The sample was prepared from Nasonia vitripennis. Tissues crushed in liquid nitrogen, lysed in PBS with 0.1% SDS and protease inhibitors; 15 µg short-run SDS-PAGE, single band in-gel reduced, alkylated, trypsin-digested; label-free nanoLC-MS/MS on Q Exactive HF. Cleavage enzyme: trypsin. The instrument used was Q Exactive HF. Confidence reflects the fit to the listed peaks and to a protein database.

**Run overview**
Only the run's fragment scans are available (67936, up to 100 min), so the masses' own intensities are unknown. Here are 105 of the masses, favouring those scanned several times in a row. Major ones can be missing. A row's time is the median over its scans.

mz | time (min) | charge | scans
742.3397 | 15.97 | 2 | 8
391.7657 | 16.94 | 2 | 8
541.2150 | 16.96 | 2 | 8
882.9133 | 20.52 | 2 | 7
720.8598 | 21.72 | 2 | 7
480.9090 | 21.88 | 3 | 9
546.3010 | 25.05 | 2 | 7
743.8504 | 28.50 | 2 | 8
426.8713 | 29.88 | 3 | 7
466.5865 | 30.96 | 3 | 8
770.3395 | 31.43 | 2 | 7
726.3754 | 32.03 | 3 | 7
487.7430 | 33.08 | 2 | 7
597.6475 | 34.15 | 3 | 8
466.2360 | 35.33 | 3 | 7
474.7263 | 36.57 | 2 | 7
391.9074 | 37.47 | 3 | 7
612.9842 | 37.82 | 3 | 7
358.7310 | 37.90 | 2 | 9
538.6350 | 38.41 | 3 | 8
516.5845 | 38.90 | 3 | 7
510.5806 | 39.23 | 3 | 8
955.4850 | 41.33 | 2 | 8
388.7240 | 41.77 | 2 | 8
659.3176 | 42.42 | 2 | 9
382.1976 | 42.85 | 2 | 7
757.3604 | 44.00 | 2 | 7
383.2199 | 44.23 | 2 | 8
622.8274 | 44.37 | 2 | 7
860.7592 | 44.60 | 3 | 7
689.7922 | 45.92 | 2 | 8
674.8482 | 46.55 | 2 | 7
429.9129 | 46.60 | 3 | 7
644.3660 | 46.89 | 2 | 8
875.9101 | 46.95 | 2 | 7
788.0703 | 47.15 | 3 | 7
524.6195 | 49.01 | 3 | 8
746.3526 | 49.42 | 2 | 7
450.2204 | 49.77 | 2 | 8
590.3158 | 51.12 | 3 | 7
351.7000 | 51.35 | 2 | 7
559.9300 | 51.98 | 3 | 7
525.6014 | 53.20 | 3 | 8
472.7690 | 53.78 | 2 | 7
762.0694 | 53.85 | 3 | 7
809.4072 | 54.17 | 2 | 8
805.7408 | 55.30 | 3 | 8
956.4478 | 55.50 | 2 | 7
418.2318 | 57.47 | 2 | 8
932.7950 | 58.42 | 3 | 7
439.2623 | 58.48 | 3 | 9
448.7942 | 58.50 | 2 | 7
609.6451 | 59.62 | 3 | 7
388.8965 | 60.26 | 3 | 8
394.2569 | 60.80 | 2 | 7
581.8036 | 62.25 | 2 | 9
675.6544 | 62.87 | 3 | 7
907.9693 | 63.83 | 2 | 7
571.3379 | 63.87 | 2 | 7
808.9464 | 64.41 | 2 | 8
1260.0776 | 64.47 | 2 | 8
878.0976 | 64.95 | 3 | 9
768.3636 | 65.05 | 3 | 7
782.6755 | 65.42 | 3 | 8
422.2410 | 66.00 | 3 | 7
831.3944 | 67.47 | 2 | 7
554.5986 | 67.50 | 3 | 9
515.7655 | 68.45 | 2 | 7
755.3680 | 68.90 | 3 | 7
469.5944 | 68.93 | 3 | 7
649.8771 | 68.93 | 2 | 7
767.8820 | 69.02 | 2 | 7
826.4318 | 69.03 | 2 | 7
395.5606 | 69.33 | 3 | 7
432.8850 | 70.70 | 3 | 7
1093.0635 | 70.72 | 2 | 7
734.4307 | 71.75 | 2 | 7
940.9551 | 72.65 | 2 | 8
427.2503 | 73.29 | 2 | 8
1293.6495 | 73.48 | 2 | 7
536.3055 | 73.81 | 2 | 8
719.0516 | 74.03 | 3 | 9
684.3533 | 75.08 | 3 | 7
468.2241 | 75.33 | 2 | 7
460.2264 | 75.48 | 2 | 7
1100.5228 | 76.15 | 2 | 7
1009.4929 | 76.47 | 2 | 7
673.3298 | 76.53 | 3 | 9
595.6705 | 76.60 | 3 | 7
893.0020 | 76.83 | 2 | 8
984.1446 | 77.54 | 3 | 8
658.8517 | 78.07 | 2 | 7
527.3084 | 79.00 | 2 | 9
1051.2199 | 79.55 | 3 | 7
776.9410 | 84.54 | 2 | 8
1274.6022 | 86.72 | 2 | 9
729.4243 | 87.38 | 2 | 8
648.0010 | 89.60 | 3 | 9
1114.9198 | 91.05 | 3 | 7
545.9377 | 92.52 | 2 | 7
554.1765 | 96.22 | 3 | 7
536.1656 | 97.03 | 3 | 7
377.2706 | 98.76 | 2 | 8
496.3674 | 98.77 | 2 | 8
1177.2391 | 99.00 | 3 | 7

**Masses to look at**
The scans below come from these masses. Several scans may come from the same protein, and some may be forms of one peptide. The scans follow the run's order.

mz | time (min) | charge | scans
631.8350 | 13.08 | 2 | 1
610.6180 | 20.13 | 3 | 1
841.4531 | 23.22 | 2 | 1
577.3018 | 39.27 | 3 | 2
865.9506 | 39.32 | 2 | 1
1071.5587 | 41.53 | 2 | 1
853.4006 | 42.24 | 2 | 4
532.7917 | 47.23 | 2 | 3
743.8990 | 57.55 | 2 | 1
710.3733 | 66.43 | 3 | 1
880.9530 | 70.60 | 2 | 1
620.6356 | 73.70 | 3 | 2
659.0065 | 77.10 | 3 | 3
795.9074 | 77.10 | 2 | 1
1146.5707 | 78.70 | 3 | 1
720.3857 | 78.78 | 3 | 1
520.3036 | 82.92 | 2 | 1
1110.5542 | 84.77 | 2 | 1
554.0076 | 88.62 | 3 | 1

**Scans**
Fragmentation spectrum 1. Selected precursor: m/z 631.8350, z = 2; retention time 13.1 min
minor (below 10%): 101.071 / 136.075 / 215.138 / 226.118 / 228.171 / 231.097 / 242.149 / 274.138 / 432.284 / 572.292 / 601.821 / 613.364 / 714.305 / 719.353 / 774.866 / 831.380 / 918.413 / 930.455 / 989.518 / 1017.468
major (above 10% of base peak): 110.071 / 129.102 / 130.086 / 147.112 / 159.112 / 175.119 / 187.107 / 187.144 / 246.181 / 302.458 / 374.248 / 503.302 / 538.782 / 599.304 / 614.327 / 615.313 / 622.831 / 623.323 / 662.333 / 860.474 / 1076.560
Best candidate: SVSEDKNASVVK, 0.99
From: Translation initiation factor eIF2B subunit gamma (100117574, A0A7M6W5N7)
Ion assignments:
y(1)-H2O	129.102
y(1)-NH3	130.086
y(1)	147.112
a(2)	159.112
b(2)	187.107
y(2)-H2O	228.171
y(2)	246.181
b(3)	274.138
y(4)	432.284
y(10)++	538.782
p-H2O++	622.831
p-NH3++	623.323
b(8)	831.380
y(8)	860.474
b(9)	918.413
y(9)	989.518
b(10)	1017.468
y(10)	1076.560

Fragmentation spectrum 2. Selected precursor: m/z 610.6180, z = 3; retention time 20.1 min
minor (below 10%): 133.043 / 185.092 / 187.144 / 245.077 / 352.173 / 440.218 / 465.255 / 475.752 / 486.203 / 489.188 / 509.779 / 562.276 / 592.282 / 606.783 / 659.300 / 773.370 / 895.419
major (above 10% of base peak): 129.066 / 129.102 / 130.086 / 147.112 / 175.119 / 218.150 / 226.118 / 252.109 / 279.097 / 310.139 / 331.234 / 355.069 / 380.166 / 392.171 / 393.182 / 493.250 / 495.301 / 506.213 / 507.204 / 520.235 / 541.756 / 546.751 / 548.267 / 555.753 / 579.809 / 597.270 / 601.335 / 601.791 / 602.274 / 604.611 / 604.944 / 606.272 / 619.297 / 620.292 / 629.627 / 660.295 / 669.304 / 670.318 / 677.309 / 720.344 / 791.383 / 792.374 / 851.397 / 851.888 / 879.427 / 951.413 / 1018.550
Best candidate: GAGGHLKEEC[+57.0215]ATLNGC[+57.0215]R, 0.99
From: Macro domain-containing protein (100117741, A0A7M7HFR1)
Ion assignments:
b(2)	129.066
immonium C(cam)	133.043
y(1)	175.119
internal GGH	252.109
a(5)	352.173
b(5)	380.166
y(3)	392.171
b(9)++	440.218
a(6)	465.255
y(4)-NH3	489.188
b(6)	493.250
y(4)	506.213
b(10)++	520.235
b(11)-H2O++	546.751
b(11)++	555.753
b(12)-H2O++	597.270
y(5)-NH3	602.274
p-H2O+++	604.611
p-NH3+++	604.944
b(12)++	606.272
y(5)	619.297
y(11)-H2O++	660.295
y(11)++	669.304
y(6)	720.344
y(7)-H2O	773.370
y(7)	791.383
y(15)++	851.397
b(9)	879.427
y(8)	951.413

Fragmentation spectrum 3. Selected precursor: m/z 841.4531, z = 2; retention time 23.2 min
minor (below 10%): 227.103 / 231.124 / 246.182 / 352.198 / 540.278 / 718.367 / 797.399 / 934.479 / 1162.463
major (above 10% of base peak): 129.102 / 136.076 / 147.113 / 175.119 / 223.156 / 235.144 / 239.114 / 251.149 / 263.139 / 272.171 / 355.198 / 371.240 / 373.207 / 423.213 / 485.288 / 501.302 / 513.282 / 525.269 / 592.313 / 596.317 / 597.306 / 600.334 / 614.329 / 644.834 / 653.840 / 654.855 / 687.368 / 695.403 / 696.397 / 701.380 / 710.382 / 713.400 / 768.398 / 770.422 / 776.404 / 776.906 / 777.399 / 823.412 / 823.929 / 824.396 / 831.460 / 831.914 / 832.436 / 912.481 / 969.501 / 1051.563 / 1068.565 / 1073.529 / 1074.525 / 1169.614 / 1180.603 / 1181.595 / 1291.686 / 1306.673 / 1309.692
Best candidate: YVIHTVGPQGEKPEK, 0.99
From: Macro domain-containing protein (100117741, A0A7M7HFR1)
Ion assignments:
y(1)-H2O	129.102
immonium Y	136.076
y(1)	147.113
internal IH-CO	223.156
internal PE	227.103
a(2)	235.144
internal HT	239.114
internal IH	251.149
b(2)	263.139
internal IHT	352.198
y(3)-H2O	355.198
y(3)	373.207
a(4)	485.288
y(4)	501.302
b(4)	513.282
internal PQGEK	540.278
b(5)-H2O	596.317
b(5)	614.329
y(12)-H2O++	644.834
y(12)++	653.840
y(6)	687.368
y(13)-H2O++	701.380
y(13)++	710.382
b(6)	713.400
b(14)++	768.398
b(7)	770.422
p-H2O++	832.436
y(8)	912.481
y(9)	969.501
y(10)	1068.565
y(11)	1169.614
b(11)	1181.595
b(12)-H2O	1291.686
y(12)	1306.673
b(12)	1309.692

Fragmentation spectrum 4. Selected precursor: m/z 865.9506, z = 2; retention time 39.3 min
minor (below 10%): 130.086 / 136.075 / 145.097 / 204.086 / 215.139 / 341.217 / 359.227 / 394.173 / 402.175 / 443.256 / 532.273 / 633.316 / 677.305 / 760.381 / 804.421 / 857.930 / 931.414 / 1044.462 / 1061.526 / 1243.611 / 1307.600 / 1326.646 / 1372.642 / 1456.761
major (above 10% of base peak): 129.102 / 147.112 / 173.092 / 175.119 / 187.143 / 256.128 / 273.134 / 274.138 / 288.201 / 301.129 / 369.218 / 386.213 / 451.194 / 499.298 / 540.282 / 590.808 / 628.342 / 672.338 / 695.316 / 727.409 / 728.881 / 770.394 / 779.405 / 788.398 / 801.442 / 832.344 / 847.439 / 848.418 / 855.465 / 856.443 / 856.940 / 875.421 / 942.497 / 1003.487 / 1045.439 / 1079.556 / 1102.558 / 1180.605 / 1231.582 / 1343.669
Best candidate: TATIYTHSQVELPNR as its M+1 isotope, 0.99
From: Trans-1,2-dihydrobenzene-1,2-diol dehydrogenase (100117805, A0A7M7G8Z9)
Ion assignments:
immonium Y	136.075
a(2)	145.097
b(2)	173.092
y(1)	175.119
internal TI-CO	187.143
internal TI	215.139
b(3)-H2O	256.128
b(3)	274.138
b(4)-H2O	369.218
y(3)	386.213
internal YTH	402.175
y(4)	499.298
b(5)-H2O	532.273
y(9)++	540.282
y(10)++	590.808
y(5)	628.342
b(6)-H2O	633.316
y(11)++	672.338
y(6)	727.409
y(12)++	728.881
y(13)++	779.405
b(7)	788.398
y(7)	855.465
p-H2O++	856.443
p-NH3++	856.940
b(8)	875.421
y(8)	942.497
b(9)	1003.487
y(9)	1079.556
b(10)	1102.558
y(10)	1180.605
b(11)	1231.582
y(11)	1343.669
y(12)	1456.761

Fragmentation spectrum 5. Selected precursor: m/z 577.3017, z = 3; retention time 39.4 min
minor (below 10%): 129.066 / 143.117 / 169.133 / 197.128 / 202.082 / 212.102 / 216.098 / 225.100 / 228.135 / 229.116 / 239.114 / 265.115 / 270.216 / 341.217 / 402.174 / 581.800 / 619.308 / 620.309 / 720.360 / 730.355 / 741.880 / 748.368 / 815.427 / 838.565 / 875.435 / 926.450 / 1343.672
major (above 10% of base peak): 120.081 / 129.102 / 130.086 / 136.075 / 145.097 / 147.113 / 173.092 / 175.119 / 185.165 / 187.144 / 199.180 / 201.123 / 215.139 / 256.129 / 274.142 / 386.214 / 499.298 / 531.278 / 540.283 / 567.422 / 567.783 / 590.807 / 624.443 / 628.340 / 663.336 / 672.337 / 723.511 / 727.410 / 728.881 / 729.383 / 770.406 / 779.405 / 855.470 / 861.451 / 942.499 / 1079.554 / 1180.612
Best candidate: TATIYTHSQVELPNR, 0.99
From: Trans-1,2-dihydrobenzene-1,2-diol dehydrogenase (100117805, A0A7M7G8Z9)
Ion assignments:
immonium Y	136.075
a(2)	145.097
b(2)	173.092
y(1)	175.119
internal TI-CO	187.144
internal TI-H2O	197.128
internal VE-CO	201.123
internal PN	212.102
internal TI	215.139
internal SQ	216.098
internal HS	225.100
internal QV	228.135
internal VE	229.116
internal TH	239.114
b(3)-H2O	256.129
b(3)	274.142
y(3)	386.214
internal YTH	402.174
y(4)	499.298
y(9)-H2O++	531.278
y(9)++	540.283
y(10)-H2O++	581.800
y(10)++	590.807
y(5)	628.340
y(11)-H2O++	663.336
y(11)++	672.337
y(6)	727.410
y(12)++	728.881
y(12)++ 13C	729.383
y(13)-H2O++	770.406
y(13)++	779.405
y(7)	855.470
y(8)	942.499
y(9)	1079.554
y(10)	1180.612
y(11)	1343.672

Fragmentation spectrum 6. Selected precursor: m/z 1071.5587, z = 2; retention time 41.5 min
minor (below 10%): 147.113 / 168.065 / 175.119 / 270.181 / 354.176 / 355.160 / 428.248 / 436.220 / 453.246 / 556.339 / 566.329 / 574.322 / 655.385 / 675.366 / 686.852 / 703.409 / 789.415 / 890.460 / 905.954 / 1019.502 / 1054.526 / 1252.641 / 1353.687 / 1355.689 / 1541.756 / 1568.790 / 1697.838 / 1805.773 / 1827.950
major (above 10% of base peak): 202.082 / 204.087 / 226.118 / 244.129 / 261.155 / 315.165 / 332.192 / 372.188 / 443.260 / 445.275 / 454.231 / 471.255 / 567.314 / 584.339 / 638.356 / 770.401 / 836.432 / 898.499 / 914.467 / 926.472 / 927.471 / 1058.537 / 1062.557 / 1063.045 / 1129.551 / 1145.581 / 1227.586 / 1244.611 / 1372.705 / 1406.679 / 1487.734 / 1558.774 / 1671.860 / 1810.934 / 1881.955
Best candidate: SNIGVLADKPQETNTELANK, 0.99
From: Macro domain-containing protein (100117741, A0A7M7HFR1)
Ion assignments:
y(1)	147.113
b(2)	202.082
internal PQ	226.118
y(2)-NH3	244.129
y(2)	261.155
internal IGV	270.181
b(3)	315.165
y(3)	332.192
b(4)-H2O	354.176
b(4)-NH3	355.160
b(4)	372.188
y(4)-NH3	428.248
a(5)	443.260
y(4)	445.275
b(5)-H2O	453.246
b(5)-NH3	454.231
b(5)	471.255
b(6)-H2O	566.329
b(6)-NH3	567.314
y(5)	574.322
b(6)	584.339
b(7)-NH3	638.356
b(7)	655.385
y(6)	675.366
y(12)++	686.852
b(8)	770.401
y(7)	789.415
y(15)++	836.432
y(8)	890.460
b(9)	898.499
b(17)++	905.954
y(17)++	914.467
y(9)	1019.502
p-H2O++	1062.557
p-NH3++	1063.045
y(10)-H2O	1129.551
y(11)-NH3	1227.586
y(11)	1244.611
b(12)	1252.641
b(13)	1353.687
y(12)-NH3	1355.689
y(12)	1372.705
y(13)	1487.734
y(14)-NH3	1541.756
y(14)	1558.774
b(15)	1568.790
y(15)	1671.860
b(16)	1697.838
b(17)	1810.934
y(17)	1827.950
b(18)	1881.955

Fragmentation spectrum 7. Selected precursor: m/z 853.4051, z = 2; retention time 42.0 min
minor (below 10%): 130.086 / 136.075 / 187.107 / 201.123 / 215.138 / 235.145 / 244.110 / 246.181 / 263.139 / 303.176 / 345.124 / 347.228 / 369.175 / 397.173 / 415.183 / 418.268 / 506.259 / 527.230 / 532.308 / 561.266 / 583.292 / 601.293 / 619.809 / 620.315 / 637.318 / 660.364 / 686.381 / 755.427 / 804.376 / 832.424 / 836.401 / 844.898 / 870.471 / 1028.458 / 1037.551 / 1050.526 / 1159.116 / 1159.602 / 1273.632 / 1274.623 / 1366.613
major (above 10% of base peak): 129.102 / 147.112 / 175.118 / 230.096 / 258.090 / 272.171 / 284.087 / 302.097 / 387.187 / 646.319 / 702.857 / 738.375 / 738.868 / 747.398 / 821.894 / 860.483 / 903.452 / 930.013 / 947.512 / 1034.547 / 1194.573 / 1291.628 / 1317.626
Best candidate: EGDLPC[+57.0215]SSISQNATVK, 0.99
From: Translation initiation factor eIF2B subunit gamma (100117574, A0A7M6W5N7)
Ion assignments:
y(1)-H2O	129.102
y(1)-NH3	130.086
y(1)	147.112
internal SI	201.123
internal PC[+57.0215]-CO	230.096
y(2)	246.181
internal PC[+57.0215]	258.090
b(3)-H2O	284.087
b(3)	302.097
internal PC[+57.0215]S	345.124
y(3)	347.228
a(4)	387.187
b(4)-H2O	397.173
b(4)	415.183
y(4)	418.268
y(5)	532.308
y(12)-H2O++	637.318
y(12)++	646.319
y(6)	660.364
y(13)++	702.857
y(7)	747.398
p-NH3++	844.898
y(8)	860.483
y(9)	947.512
y(10)	1034.547
y(11)	1194.573
y(12)	1291.628

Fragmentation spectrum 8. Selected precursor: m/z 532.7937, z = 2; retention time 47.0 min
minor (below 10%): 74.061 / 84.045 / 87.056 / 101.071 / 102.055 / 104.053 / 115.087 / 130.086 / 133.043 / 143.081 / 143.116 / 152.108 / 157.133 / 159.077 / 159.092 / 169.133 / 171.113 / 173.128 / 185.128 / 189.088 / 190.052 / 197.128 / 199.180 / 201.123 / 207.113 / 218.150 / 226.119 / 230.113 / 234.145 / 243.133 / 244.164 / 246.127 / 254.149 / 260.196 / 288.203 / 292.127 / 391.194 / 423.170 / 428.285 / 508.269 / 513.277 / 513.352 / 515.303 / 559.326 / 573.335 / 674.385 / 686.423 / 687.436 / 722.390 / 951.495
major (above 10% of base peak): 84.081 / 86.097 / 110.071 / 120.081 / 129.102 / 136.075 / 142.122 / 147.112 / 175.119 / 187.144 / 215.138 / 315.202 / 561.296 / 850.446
Best candidate: ITGAYMLPAK, 0.99
From: Macro domain-containing protein (100117741, A0A7M7HFR1)
Ion assignments:
immonium T	74.061
immonium K-NH3	84.081
immonium L/I	86.097
immonium M	104.053
y(1)-H2O	129.102
y(1)-NH3	130.086
immonium Y	136.075
y(1)	147.112
internal TG	159.077
a(2)	187.144
b(2)-H2O	197.128
y(2)-NH3	201.123
b(2)	215.138
y(2)	218.150
internal TGA	230.113
a(3)	244.164
b(3)-H2O	254.149
internal GAY	292.127
y(3)	315.202
internal GAYM	423.170
y(4)	428.285
y(5)	559.326
y(6)	722.390
y(8)	850.446
y(9)	951.495

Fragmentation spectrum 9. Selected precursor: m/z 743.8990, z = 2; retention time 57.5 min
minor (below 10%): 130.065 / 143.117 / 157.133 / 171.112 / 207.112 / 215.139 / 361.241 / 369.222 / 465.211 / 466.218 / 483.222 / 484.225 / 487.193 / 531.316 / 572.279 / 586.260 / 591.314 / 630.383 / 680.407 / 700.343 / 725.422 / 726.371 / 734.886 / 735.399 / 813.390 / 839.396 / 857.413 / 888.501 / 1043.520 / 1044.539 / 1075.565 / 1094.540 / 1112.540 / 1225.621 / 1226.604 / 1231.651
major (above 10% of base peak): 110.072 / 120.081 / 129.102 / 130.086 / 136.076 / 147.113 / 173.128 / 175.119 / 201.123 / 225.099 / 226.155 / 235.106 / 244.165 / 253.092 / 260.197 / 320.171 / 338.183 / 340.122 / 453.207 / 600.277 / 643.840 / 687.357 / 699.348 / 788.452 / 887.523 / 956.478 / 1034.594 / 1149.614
Best candidate: ISHDFVSAVSSLPK, 0.99
From: Trans-1,2-dihydrobenzene-1,2-diol dehydrogenase (100117805, A0A7M7G8Z9)
Ion assignments:
immonium H	110.072
immonium F	120.081
y(1)-H2O	129.102
y(1)-NH3	130.086
internal AV-CO	143.117
y(1)	147.113
internal AV	171.112
a(2)	173.128
b(2)	201.123
internal SH	225.099
y(2)-H2O	226.155
y(2)	244.165
internal HD	253.092
b(3)-H2O	320.171
b(3)	338.183
b(4)	453.207
internal SHDF	487.193
y(5)	531.316
a(5)	572.279
b(5)	600.277
y(6)	630.383
y(12)++	643.840
y(13)++	687.357
b(6)	699.348
p-H2O++	734.886
y(8)	788.452
b(8)-H2O	839.396
b(8)	857.413
y(9)	887.523
b(9)	956.478
y(10)	1034.594
b(10)	1043.520
b(11)-H2O	1112.540
y(11)	1149.614
b(12)-H2O	1225.621

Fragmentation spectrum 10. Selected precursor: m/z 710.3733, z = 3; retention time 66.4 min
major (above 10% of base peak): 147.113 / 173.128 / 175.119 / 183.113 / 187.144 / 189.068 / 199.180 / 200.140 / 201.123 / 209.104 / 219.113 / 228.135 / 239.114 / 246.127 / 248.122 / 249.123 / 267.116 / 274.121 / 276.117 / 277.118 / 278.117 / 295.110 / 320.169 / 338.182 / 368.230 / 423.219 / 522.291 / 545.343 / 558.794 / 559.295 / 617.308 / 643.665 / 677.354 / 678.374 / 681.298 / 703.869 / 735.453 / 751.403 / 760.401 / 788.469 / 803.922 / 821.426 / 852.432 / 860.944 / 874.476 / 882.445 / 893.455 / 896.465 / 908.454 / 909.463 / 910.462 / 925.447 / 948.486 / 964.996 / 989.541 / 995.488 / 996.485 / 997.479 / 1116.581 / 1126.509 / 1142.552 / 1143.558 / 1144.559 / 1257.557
Best candidate: VTHANSIYIAEIEDELRR, 0.90
From: Trans-1,2-dihydrobenzene-1,2-diol dehydrogenase (100117805, A0A7M7G8Z9)
Ion assignments:
a(2)	173.128
y(1)	175.119
b(2)-H2O	183.113
b(2)	201.123
b(3)-H2O	320.169
b(3)	338.182
y(16)+++	643.665
y(11)++	703.869
y(12)-H2O++	751.403
y(12)++	760.401
y(13)++	803.922
y(14)-NH3++	852.432
y(14)++	860.944
y(15)++	896.465
y(16)++	964.996

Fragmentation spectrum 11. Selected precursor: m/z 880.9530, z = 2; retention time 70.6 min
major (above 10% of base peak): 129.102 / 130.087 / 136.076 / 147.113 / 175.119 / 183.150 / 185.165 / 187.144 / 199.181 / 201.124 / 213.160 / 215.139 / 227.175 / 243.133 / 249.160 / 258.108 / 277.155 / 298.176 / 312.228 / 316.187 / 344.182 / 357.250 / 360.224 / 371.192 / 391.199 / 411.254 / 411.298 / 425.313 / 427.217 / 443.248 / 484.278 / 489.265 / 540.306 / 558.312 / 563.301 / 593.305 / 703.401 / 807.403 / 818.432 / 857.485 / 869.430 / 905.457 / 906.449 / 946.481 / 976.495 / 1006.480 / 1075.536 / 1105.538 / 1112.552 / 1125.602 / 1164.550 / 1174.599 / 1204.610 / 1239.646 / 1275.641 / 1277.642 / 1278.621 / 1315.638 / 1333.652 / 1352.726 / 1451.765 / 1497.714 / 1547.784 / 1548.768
Best candidate: IIEQLGTPAQEFMQR, 0.90
From: Stress-activated protein kinase JNK (A0A7M7IL70)
Ion assignments:
y(1)	175.119
a(2)	199.181
b(2)	227.175
b(4)	484.278
y(8)	1006.480
y(10)	1164.550
y(11)	1277.642
Probable second peptide in the scan: TITLEVEASDTIENVK [z=2] - y(1) 147.113, b(2) 215.139, b(3) 316.187, y(3) 360.224, y(4) 489.265, b(5) 558.312, y(6) 703.401, y(7) 818.432, y(8) 905.457, y(9) 976.495, y(10) 1105.538, y(11) 1204.610, y(12) 1333.652, y(14) 1547.784

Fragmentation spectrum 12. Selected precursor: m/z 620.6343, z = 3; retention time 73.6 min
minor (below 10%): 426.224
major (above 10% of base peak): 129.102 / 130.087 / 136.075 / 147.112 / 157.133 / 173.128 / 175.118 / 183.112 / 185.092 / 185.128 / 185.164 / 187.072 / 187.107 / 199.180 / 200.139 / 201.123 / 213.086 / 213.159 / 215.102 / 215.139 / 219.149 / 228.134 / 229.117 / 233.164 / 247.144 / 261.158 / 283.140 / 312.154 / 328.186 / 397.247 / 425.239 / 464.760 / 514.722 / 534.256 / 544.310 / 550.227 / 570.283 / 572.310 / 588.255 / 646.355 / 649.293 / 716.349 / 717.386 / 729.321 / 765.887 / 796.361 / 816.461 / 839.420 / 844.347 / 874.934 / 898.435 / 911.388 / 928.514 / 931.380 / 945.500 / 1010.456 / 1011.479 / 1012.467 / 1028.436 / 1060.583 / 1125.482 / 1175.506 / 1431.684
Best candidate: LFPDVLFPSDSSEHNR, 0.99
From: Stress-activated protein kinase JNK (A0A7M7IL70)
Ion assignments:
y(1)	175.118
a(2)	233.164
b(2)	261.158
internal PDV	312.154
internal DVL	328.186
internal PDVL	425.239
y(3)	426.224
y(9)++	514.722
a(5)	544.310
b(5)	572.310
y(10)++	588.255
y(6)	729.321
y(7)	844.347
y(8)	931.380
y(9)	1028.436
y(10)	1175.506

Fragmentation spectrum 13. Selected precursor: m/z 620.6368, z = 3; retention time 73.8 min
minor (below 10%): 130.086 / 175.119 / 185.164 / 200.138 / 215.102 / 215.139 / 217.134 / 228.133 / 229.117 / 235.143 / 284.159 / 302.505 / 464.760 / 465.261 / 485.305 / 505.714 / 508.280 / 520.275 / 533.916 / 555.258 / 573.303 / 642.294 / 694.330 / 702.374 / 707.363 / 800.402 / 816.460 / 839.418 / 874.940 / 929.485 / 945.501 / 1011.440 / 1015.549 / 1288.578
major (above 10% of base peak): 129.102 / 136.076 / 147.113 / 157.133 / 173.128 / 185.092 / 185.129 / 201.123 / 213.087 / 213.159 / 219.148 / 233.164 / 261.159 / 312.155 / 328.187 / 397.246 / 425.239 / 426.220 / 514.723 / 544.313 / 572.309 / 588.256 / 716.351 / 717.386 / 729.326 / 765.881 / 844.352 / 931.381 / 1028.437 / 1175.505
Same precursor as scan 12 and at about the same time. Recurring here: that scan's y(3), y(6), y(7), y(8), y(9), y(9)++, y(10) and y(10)++.
Best candidate: LFPDVLFPSDSSEHNR, 0.99
From: Stress-activated protein kinase JNK (A0A7M7IL70)
Ion assignments:
y(1)	175.119
internal PS	185.092
internal VL-CO	185.164
internal PD	213.087
internal VL	213.159
internal DV	215.102
a(2)	233.164
b(2)	261.159
internal PDV	312.155
internal DVL	328.187
internal PDVL	425.239
y(3)	426.220
y(9)-H2O++	505.714
y(9)++	514.723
y(14)+++	533.916
a(5)	544.313
y(4)	555.258
b(5)	572.309
y(10)++	588.256
y(5)	642.294
y(12)++	694.330
y(6)	729.326
y(7)	844.352
y(8)	931.381
y(9)	1028.437
y(10)	1175.505
y(11)	1288.578

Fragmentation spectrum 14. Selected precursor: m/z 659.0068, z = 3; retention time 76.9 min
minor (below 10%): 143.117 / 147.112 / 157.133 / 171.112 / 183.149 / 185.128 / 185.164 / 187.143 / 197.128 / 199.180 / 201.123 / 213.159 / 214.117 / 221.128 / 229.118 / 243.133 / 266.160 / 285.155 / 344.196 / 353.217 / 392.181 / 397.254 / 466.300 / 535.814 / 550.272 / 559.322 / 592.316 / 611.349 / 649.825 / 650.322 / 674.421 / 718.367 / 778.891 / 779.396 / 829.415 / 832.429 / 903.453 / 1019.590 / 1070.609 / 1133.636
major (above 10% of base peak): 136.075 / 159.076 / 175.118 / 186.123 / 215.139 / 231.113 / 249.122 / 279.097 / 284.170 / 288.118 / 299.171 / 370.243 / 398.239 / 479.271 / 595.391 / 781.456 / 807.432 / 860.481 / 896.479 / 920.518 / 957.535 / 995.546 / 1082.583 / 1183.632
Best candidate: SAEIYDITSVDGLDVIHK, 0.99
From: UDP-glucose:glycoprotein glucosyltransferase (A0A7M7ITY8)
Ion assignments:
immonium Y	136.075
y(1)	147.112
b(2)	159.076
y(2)-H2O	266.160
y(2)	284.170
b(3)	288.118
internal IYD	392.181
y(3)	397.254
y(11)++	592.316
y(5)	611.349
y(14)-H2O++	778.891
y(14)-NH3++	779.396
y(7)	781.456
y(8)	896.479
y(9)	995.546
y(10)	1082.583
y(11)	1183.632

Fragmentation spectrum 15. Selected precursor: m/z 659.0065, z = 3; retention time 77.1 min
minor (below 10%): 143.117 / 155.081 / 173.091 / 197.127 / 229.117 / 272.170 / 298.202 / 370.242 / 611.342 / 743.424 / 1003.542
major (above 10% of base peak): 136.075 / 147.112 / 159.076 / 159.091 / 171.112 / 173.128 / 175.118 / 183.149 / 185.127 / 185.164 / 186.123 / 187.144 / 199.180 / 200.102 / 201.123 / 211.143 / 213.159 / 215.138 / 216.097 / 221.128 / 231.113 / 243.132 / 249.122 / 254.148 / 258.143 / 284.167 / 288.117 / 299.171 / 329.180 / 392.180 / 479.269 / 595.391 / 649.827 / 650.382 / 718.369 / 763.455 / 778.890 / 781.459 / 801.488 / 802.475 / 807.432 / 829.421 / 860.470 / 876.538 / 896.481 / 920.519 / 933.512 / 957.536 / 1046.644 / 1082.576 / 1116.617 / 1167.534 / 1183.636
The same precursor as scan 14 and at about the same time. Recurring here: that scan's b(3), y(1), y(2), y(5), y(7), y(8), y(10) and y(11).
Best candidate: SAEIYDITSVDGLDVIHK, 0.99
From: UDP-glucose:glycoprotein glucosyltransferase (A0A7M7ITY8)
Ion assignments:
immonium Y	136.075
y(1)	147.112
b(2)	159.076
y(2)	284.167
b(3)	288.117
internal IYD	392.180
y(5)	611.342
y(14)-H2O++	778.890
y(7)	781.459
y(8)	896.481
y(10)	1082.576
y(11)	1183.636

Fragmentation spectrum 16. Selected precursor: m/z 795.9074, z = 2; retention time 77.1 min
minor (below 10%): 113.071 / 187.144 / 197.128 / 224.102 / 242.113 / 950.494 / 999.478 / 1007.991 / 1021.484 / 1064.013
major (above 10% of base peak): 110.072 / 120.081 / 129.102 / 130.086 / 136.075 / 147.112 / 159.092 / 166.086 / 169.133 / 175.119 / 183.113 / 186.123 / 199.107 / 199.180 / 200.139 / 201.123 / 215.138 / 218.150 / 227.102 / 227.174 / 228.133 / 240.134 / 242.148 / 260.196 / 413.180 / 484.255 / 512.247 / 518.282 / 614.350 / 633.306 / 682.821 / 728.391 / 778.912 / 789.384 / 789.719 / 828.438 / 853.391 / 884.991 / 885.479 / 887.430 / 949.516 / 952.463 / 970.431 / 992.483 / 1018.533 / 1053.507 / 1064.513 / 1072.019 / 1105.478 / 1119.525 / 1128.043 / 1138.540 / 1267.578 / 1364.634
Best candidate: ILPEWVGYDEEIK, 0.99
From: UDP-glucose:glycoprotein glucosyltransferase (A0A7M7ITY8)
Ion assignments:
y(1)-H2O	129.102
y(1)-NH3	130.086
immonium Y	136.075
y(1)	147.112
immonium W	159.092
a(2)	199.180
b(2)	227.174
y(2)	260.196
internal PEW	413.180
internal PEWV	512.247
y(4)	518.282
y(5)	633.306
y(11)++	682.821
y(7)	853.391
y(8)	952.463
y(9)	1138.540
y(10)	1267.578
y(11)	1364.634

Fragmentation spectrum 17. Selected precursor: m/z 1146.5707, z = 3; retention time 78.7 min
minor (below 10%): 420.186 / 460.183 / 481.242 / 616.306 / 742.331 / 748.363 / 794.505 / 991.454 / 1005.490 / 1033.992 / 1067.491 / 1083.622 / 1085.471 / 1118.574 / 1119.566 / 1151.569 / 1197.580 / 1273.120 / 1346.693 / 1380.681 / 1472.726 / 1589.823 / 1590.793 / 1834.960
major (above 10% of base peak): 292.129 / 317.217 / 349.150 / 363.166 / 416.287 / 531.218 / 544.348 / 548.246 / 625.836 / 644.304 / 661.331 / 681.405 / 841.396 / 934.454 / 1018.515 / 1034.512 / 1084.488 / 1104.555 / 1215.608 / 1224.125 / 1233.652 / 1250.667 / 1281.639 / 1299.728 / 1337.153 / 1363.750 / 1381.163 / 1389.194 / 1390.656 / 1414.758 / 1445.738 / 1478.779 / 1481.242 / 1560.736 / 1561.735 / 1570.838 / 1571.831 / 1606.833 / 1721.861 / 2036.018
Best candidate: GQYQALSQDPNSLSNLDQDLPNNMIHQVAVK, 0.90
From: UDP-glucose:glycoprotein glucosyltransferase (A0A7M7ITY8)
Ion assignments:
internal QY	292.129
y(3)	317.217
b(3)	349.150
internal YQA	363.166
y(4)	416.287
internal QYQ	420.186
b(4)-NH3	460.183
b(5)-NH3	531.218
y(5)	544.348
b(5)	548.246
y(11)++	625.836
b(6)-NH3	644.304
b(6)	661.331
y(6)	681.405
b(7)	748.363
b(9)	991.454
y(18)++	1018.515
y(20)++	1118.574
y(22)-NH3++	1215.608
y(22)++	1224.125
y(11)-NH3	1233.652
y(11)	1250.667
y(23)-NH3++	1273.120
y(23)++	1281.639
y(24)-NH3++	1337.153
y(12)	1363.750
y(25)-NH3++	1380.681
y(25)++	1389.194
y(26)++	1445.738
y(27)-NH3++	1472.726
y(13)	1478.779
y(27)++	1481.242
y(14)-NH3	1589.823
y(14)	1606.833
y(15)	1721.861
y(16)	1834.960
y(18)	2036.018

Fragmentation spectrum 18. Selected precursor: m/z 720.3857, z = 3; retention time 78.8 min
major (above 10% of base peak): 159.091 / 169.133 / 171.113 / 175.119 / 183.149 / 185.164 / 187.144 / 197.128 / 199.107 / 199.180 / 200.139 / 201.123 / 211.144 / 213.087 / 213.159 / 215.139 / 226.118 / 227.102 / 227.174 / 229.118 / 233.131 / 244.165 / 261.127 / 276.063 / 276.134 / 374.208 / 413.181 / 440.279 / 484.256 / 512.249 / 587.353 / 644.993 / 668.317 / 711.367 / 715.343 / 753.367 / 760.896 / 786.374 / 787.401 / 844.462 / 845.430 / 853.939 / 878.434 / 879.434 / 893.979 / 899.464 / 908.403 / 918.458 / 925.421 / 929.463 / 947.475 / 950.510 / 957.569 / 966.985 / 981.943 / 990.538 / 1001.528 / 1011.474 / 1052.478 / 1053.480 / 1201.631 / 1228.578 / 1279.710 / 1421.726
Against scan 16, this peptide measures about 568.34 Da heavier. Recurring here: scan 16's b(2). Shifted by that mass, divided by the ion's charge: that scan's y(5) to 1201.631 (y(10) here), y(7) to 1421.726 (y(12) here), y(11)++ to 966.985 (y(16)++ here).
Best candidate: ILPEWVGYDEEIKALQQK, 0.90
From: UDP-glucose:glycoprotein glucosyltransferase (A0A7M7ITY8)
Ion assignments:
immonium W	159.091
a(2)	199.180
b(2)	227.174
internal PEW	413.181
internal PEWV	512.249
y(5)	587.353
y(16)+++	644.993
y(12)++	711.367
y(13)++	760.896
y(14)-NH3++	845.430
y(14)++	853.939
y(15)++	918.458
y(8)	957.569
y(16)++	966.985
y(10)	1201.631
y(12)	1421.726

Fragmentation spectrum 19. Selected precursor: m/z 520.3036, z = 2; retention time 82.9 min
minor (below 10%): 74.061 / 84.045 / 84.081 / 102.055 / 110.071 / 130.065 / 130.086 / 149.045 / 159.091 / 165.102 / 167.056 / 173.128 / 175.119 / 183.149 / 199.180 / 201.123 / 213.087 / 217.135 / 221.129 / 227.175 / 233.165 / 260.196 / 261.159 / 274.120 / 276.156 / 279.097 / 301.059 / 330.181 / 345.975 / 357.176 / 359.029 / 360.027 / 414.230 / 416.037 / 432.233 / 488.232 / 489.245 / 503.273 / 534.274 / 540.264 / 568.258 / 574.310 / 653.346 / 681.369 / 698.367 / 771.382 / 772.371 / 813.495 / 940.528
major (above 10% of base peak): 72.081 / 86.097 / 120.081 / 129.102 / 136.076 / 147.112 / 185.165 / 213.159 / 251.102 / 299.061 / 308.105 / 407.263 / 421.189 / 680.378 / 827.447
Best candidate: VIFC[+57.0215]LFLK, 0.99
From: Macro domain-containing protein (100117741, A0A7M7HFR1)
Ion assignments:
immonium V	72.081
immonium K-NH3	84.081
immonium L/I	86.097
immonium F	120.081
y(1)-H2O	129.102
y(1)-NH3	130.086
y(1)	147.112
a(2)	185.165
b(2)	213.159
internal IF-CO	233.165
y(2)	260.196
internal IF	261.159
internal C[+57.0215]L	274.120
internal FC[+57.0215]	308.105
y(3)	407.263
y(6)++	414.230
internal IFC[+57.0215]	421.189
internal IFC[+57.0215]L	534.274
internal FC[+57.0215]LF	568.258
y(5)	680.378
y(6)	827.447
y(7)	940.528

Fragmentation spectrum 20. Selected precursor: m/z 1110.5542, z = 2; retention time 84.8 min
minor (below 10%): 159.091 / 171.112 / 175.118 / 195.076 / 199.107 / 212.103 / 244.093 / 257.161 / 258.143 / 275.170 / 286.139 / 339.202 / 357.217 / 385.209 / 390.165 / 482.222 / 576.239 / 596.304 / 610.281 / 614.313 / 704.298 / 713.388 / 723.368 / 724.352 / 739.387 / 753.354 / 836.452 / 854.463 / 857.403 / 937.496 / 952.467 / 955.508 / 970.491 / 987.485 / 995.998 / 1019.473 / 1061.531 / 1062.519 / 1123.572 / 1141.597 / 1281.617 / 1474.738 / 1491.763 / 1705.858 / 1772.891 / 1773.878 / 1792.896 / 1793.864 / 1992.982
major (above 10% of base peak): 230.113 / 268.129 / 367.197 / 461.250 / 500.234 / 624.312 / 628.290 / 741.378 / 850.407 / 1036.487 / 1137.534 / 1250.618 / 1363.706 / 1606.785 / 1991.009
Best candidate: TQPTSVDQILTWPEYWQK, 0.99
From: Macro domain-containing protein (100117741, A0A7M7HFR1)
Ion assignments:
immonium W	159.091
internal PT-CO	171.112
internal PT	199.107
b(2)-H2O	212.103
b(2)	230.113
internal DQ	244.093
y(2)-H2O	257.161
y(2)-NH3	258.143
internal PTS-H2O	268.129
y(2)	275.170
internal PTS	286.139
internal PTSV	385.209
internal PEY	390.165
y(3)	461.250
internal PTSVD	500.234
b(6)-H2O	596.304
b(6)	614.313
y(4)	624.312
internal PTSVDQ	628.290
internal PEYWQ	704.298
y(5)	753.354
y(6)	850.407
b(8)	857.403
b(9)-H2O	952.467
b(9)	970.491
y(16)-NH3++	987.485
y(16)++	995.998
y(7)	1036.487
y(8)	1137.534
y(9)	1250.618
y(10)	1363.706
y(11)-NH3	1474.738
y(11)	1491.763
y(12)	1606.785
y(13)	1705.858
y(14)	1792.896

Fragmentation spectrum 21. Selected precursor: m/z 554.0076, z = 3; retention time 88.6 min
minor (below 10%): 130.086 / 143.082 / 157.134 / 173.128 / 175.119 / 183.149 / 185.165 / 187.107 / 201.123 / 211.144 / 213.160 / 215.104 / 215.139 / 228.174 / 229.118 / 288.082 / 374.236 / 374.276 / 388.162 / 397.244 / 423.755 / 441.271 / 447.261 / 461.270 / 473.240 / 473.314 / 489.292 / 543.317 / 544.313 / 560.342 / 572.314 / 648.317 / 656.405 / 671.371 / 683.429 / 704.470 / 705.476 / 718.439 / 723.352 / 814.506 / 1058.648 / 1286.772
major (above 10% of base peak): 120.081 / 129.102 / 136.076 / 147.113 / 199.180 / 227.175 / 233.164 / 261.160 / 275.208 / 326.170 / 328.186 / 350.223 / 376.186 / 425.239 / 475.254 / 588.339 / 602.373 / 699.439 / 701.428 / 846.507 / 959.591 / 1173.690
Best candidate: ILFLDVLFPLDVKK, 0.99
From: UDP-glucose:glycoprotein glucosyltransferase (A0A7M7ITY8)
Ion assignments:
immonium F	120.081
y(1)-H2O	129.102
y(1)-NH3	130.086
y(1)	147.113
internal PL-CO	183.149
internal VL-CO	185.165
internal DV-CO	187.107
a(2)	199.180
internal LD-CO	201.123
internal PL	211.144
internal VL	213.160
internal DV	215.104
b(2)	227.175
internal LD	229.118
internal LF-CO	233.164
internal LF	261.160
y(2)	275.208
internal PLD	326.170
internal LDV	328.186
y(6)++	350.223
y(3)	374.276
internal FLD	376.186
y(7)++	423.755
internal PLDV	425.239
internal LDVL	441.271
internal FPLD	473.240
internal FLDV	475.254
y(6)	699.439
b(6)	701.428
b(7)	814.506
y(7)	846.507
y(8)	959.591
y(10)	1173.690
y(11)	1286.772

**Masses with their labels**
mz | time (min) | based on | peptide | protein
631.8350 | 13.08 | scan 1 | SVSEDKNASVVK | Translation initiation factor eIF2B subunit gamma (A0A7M6W5N7)
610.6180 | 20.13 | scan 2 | GAGGHLKEEC[+57.0215]ATLNGC[+57.0215]R | Macro domain-containing protein (A0A7M7HFR1)
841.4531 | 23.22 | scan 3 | YVIHTVGPQGEKPEK | Macro domain-containing protein (A0A7M7HFR1)
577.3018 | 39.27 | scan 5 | TATIYTHSQVELPNR | Trans-1,2-dihydrobenzene-1,2-diol dehydrogenase (A0A7M7G8Z9)
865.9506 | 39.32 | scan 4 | TATIYTHSQVELPNR as its M+1 isotope | Trans-1,2-dihydrobenzene-1,2-diol dehydrogenase (A0A7M7G8Z9)
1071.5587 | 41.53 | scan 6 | SNIGVLADKPQETNTELANK | Macro domain-containing protein (A0A7M7HFR1)
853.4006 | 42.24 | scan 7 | EGDLPC[+57.0215]SSISQNATVK | Translation initiation factor eIF2B subunit gamma (A0A7M6W5N7)
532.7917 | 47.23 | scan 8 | ITGAYMLPAK | Macro domain-containing protein (A0A7M7HFR1)
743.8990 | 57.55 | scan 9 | ISHDFVSAVSSLPK | Trans-1,2-dihydrobenzene-1,2-diol dehydrogenase (A0A7M7G8Z9)
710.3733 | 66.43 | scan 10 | VTHANSIYIAEIEDELRR | Trans-1,2-dihydrobenzene-1,2-diol dehydrogenase (A0A7M7G8Z9)
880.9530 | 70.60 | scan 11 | IIEQLGTPAQEFMQR | Stress-activated protein kinase JNK (A0A7M7IL70)
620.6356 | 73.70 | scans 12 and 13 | LFPDVLFPSDSSEHNR | Stress-activated protein kinase JNK (A0A7M7IL70)
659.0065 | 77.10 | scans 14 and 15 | SAEIYDITSVDGLDVIHK | UDP-glucose:glycoprotein glucosyltransferase (A0A7M7ITY8)
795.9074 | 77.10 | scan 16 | ILPEWVGYDEEIK | UDP-glucose:glycoprotein glucosyltransferase (A0A7M7ITY8)
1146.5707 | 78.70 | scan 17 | GQYQALSQDPNSLSNLDQDLPNNMIHQVAVK | UDP-glucose:glycoprotein glucosyltransferase (A0A7M7ITY8)
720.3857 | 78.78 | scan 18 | ILPEWVGYDEEIKALQQK | UDP-glucose:glycoprotein glucosyltransferase (A0A7M7ITY8)
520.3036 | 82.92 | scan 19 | VIFC[+57.0215]LFLK | Macro domain-containing protein (A0A7M7HFR1)
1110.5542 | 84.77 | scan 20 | TQPTSVDQILTWPEYWQK | Macro domain-containing protein (A0A7M7HFR1)
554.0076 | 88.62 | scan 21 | ILFLDVLFPLDVKK | UDP-glucose:glycoprotein glucosyltransferase (A0A7M7ITY8)

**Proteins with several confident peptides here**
- Scans 1 and 7: 2 peptides of Translation initiation factor eIF2B subunit gamma (100117574, A0A7M6W5N7). These scans cover residues 249-260 and 339-354 of its 457 residues.
- Scans 2, 3, 6, 8, 19 and 20: 6 peptides of Macro domain-containing protein (100117741, A0A7M7HFR1). These scans cover residues 70-87, 90-109, 146-162, 168-192 and 251-258 of its 277 residues.
- Scans 4, 5, 9 and 10: 3 peptides of Trans-1,2-dihydrobenzene-1,2-diol dehydrogenase (100117805, A0A7M7G8Z9). These scans cover residues 13-26, 224-238 and 306-323 of its 333 residues.
- Scans 11, 12 and 13: 2 peptides of Stress-activated protein kinase JNK (A0A7M7IL70). These scans cover residues 244-258 and 281-296 of its 397 residues.
- Scans 14, 15, 16, 17, 18 and 21: 5 peptides of UDP-glucose:glycoprotein glucosyltransferase (A0A7M7ITY8). These scans cover residues 1140-1157, 1308-1321, 1404-1434 and 1477-1494 of its 1519 residues.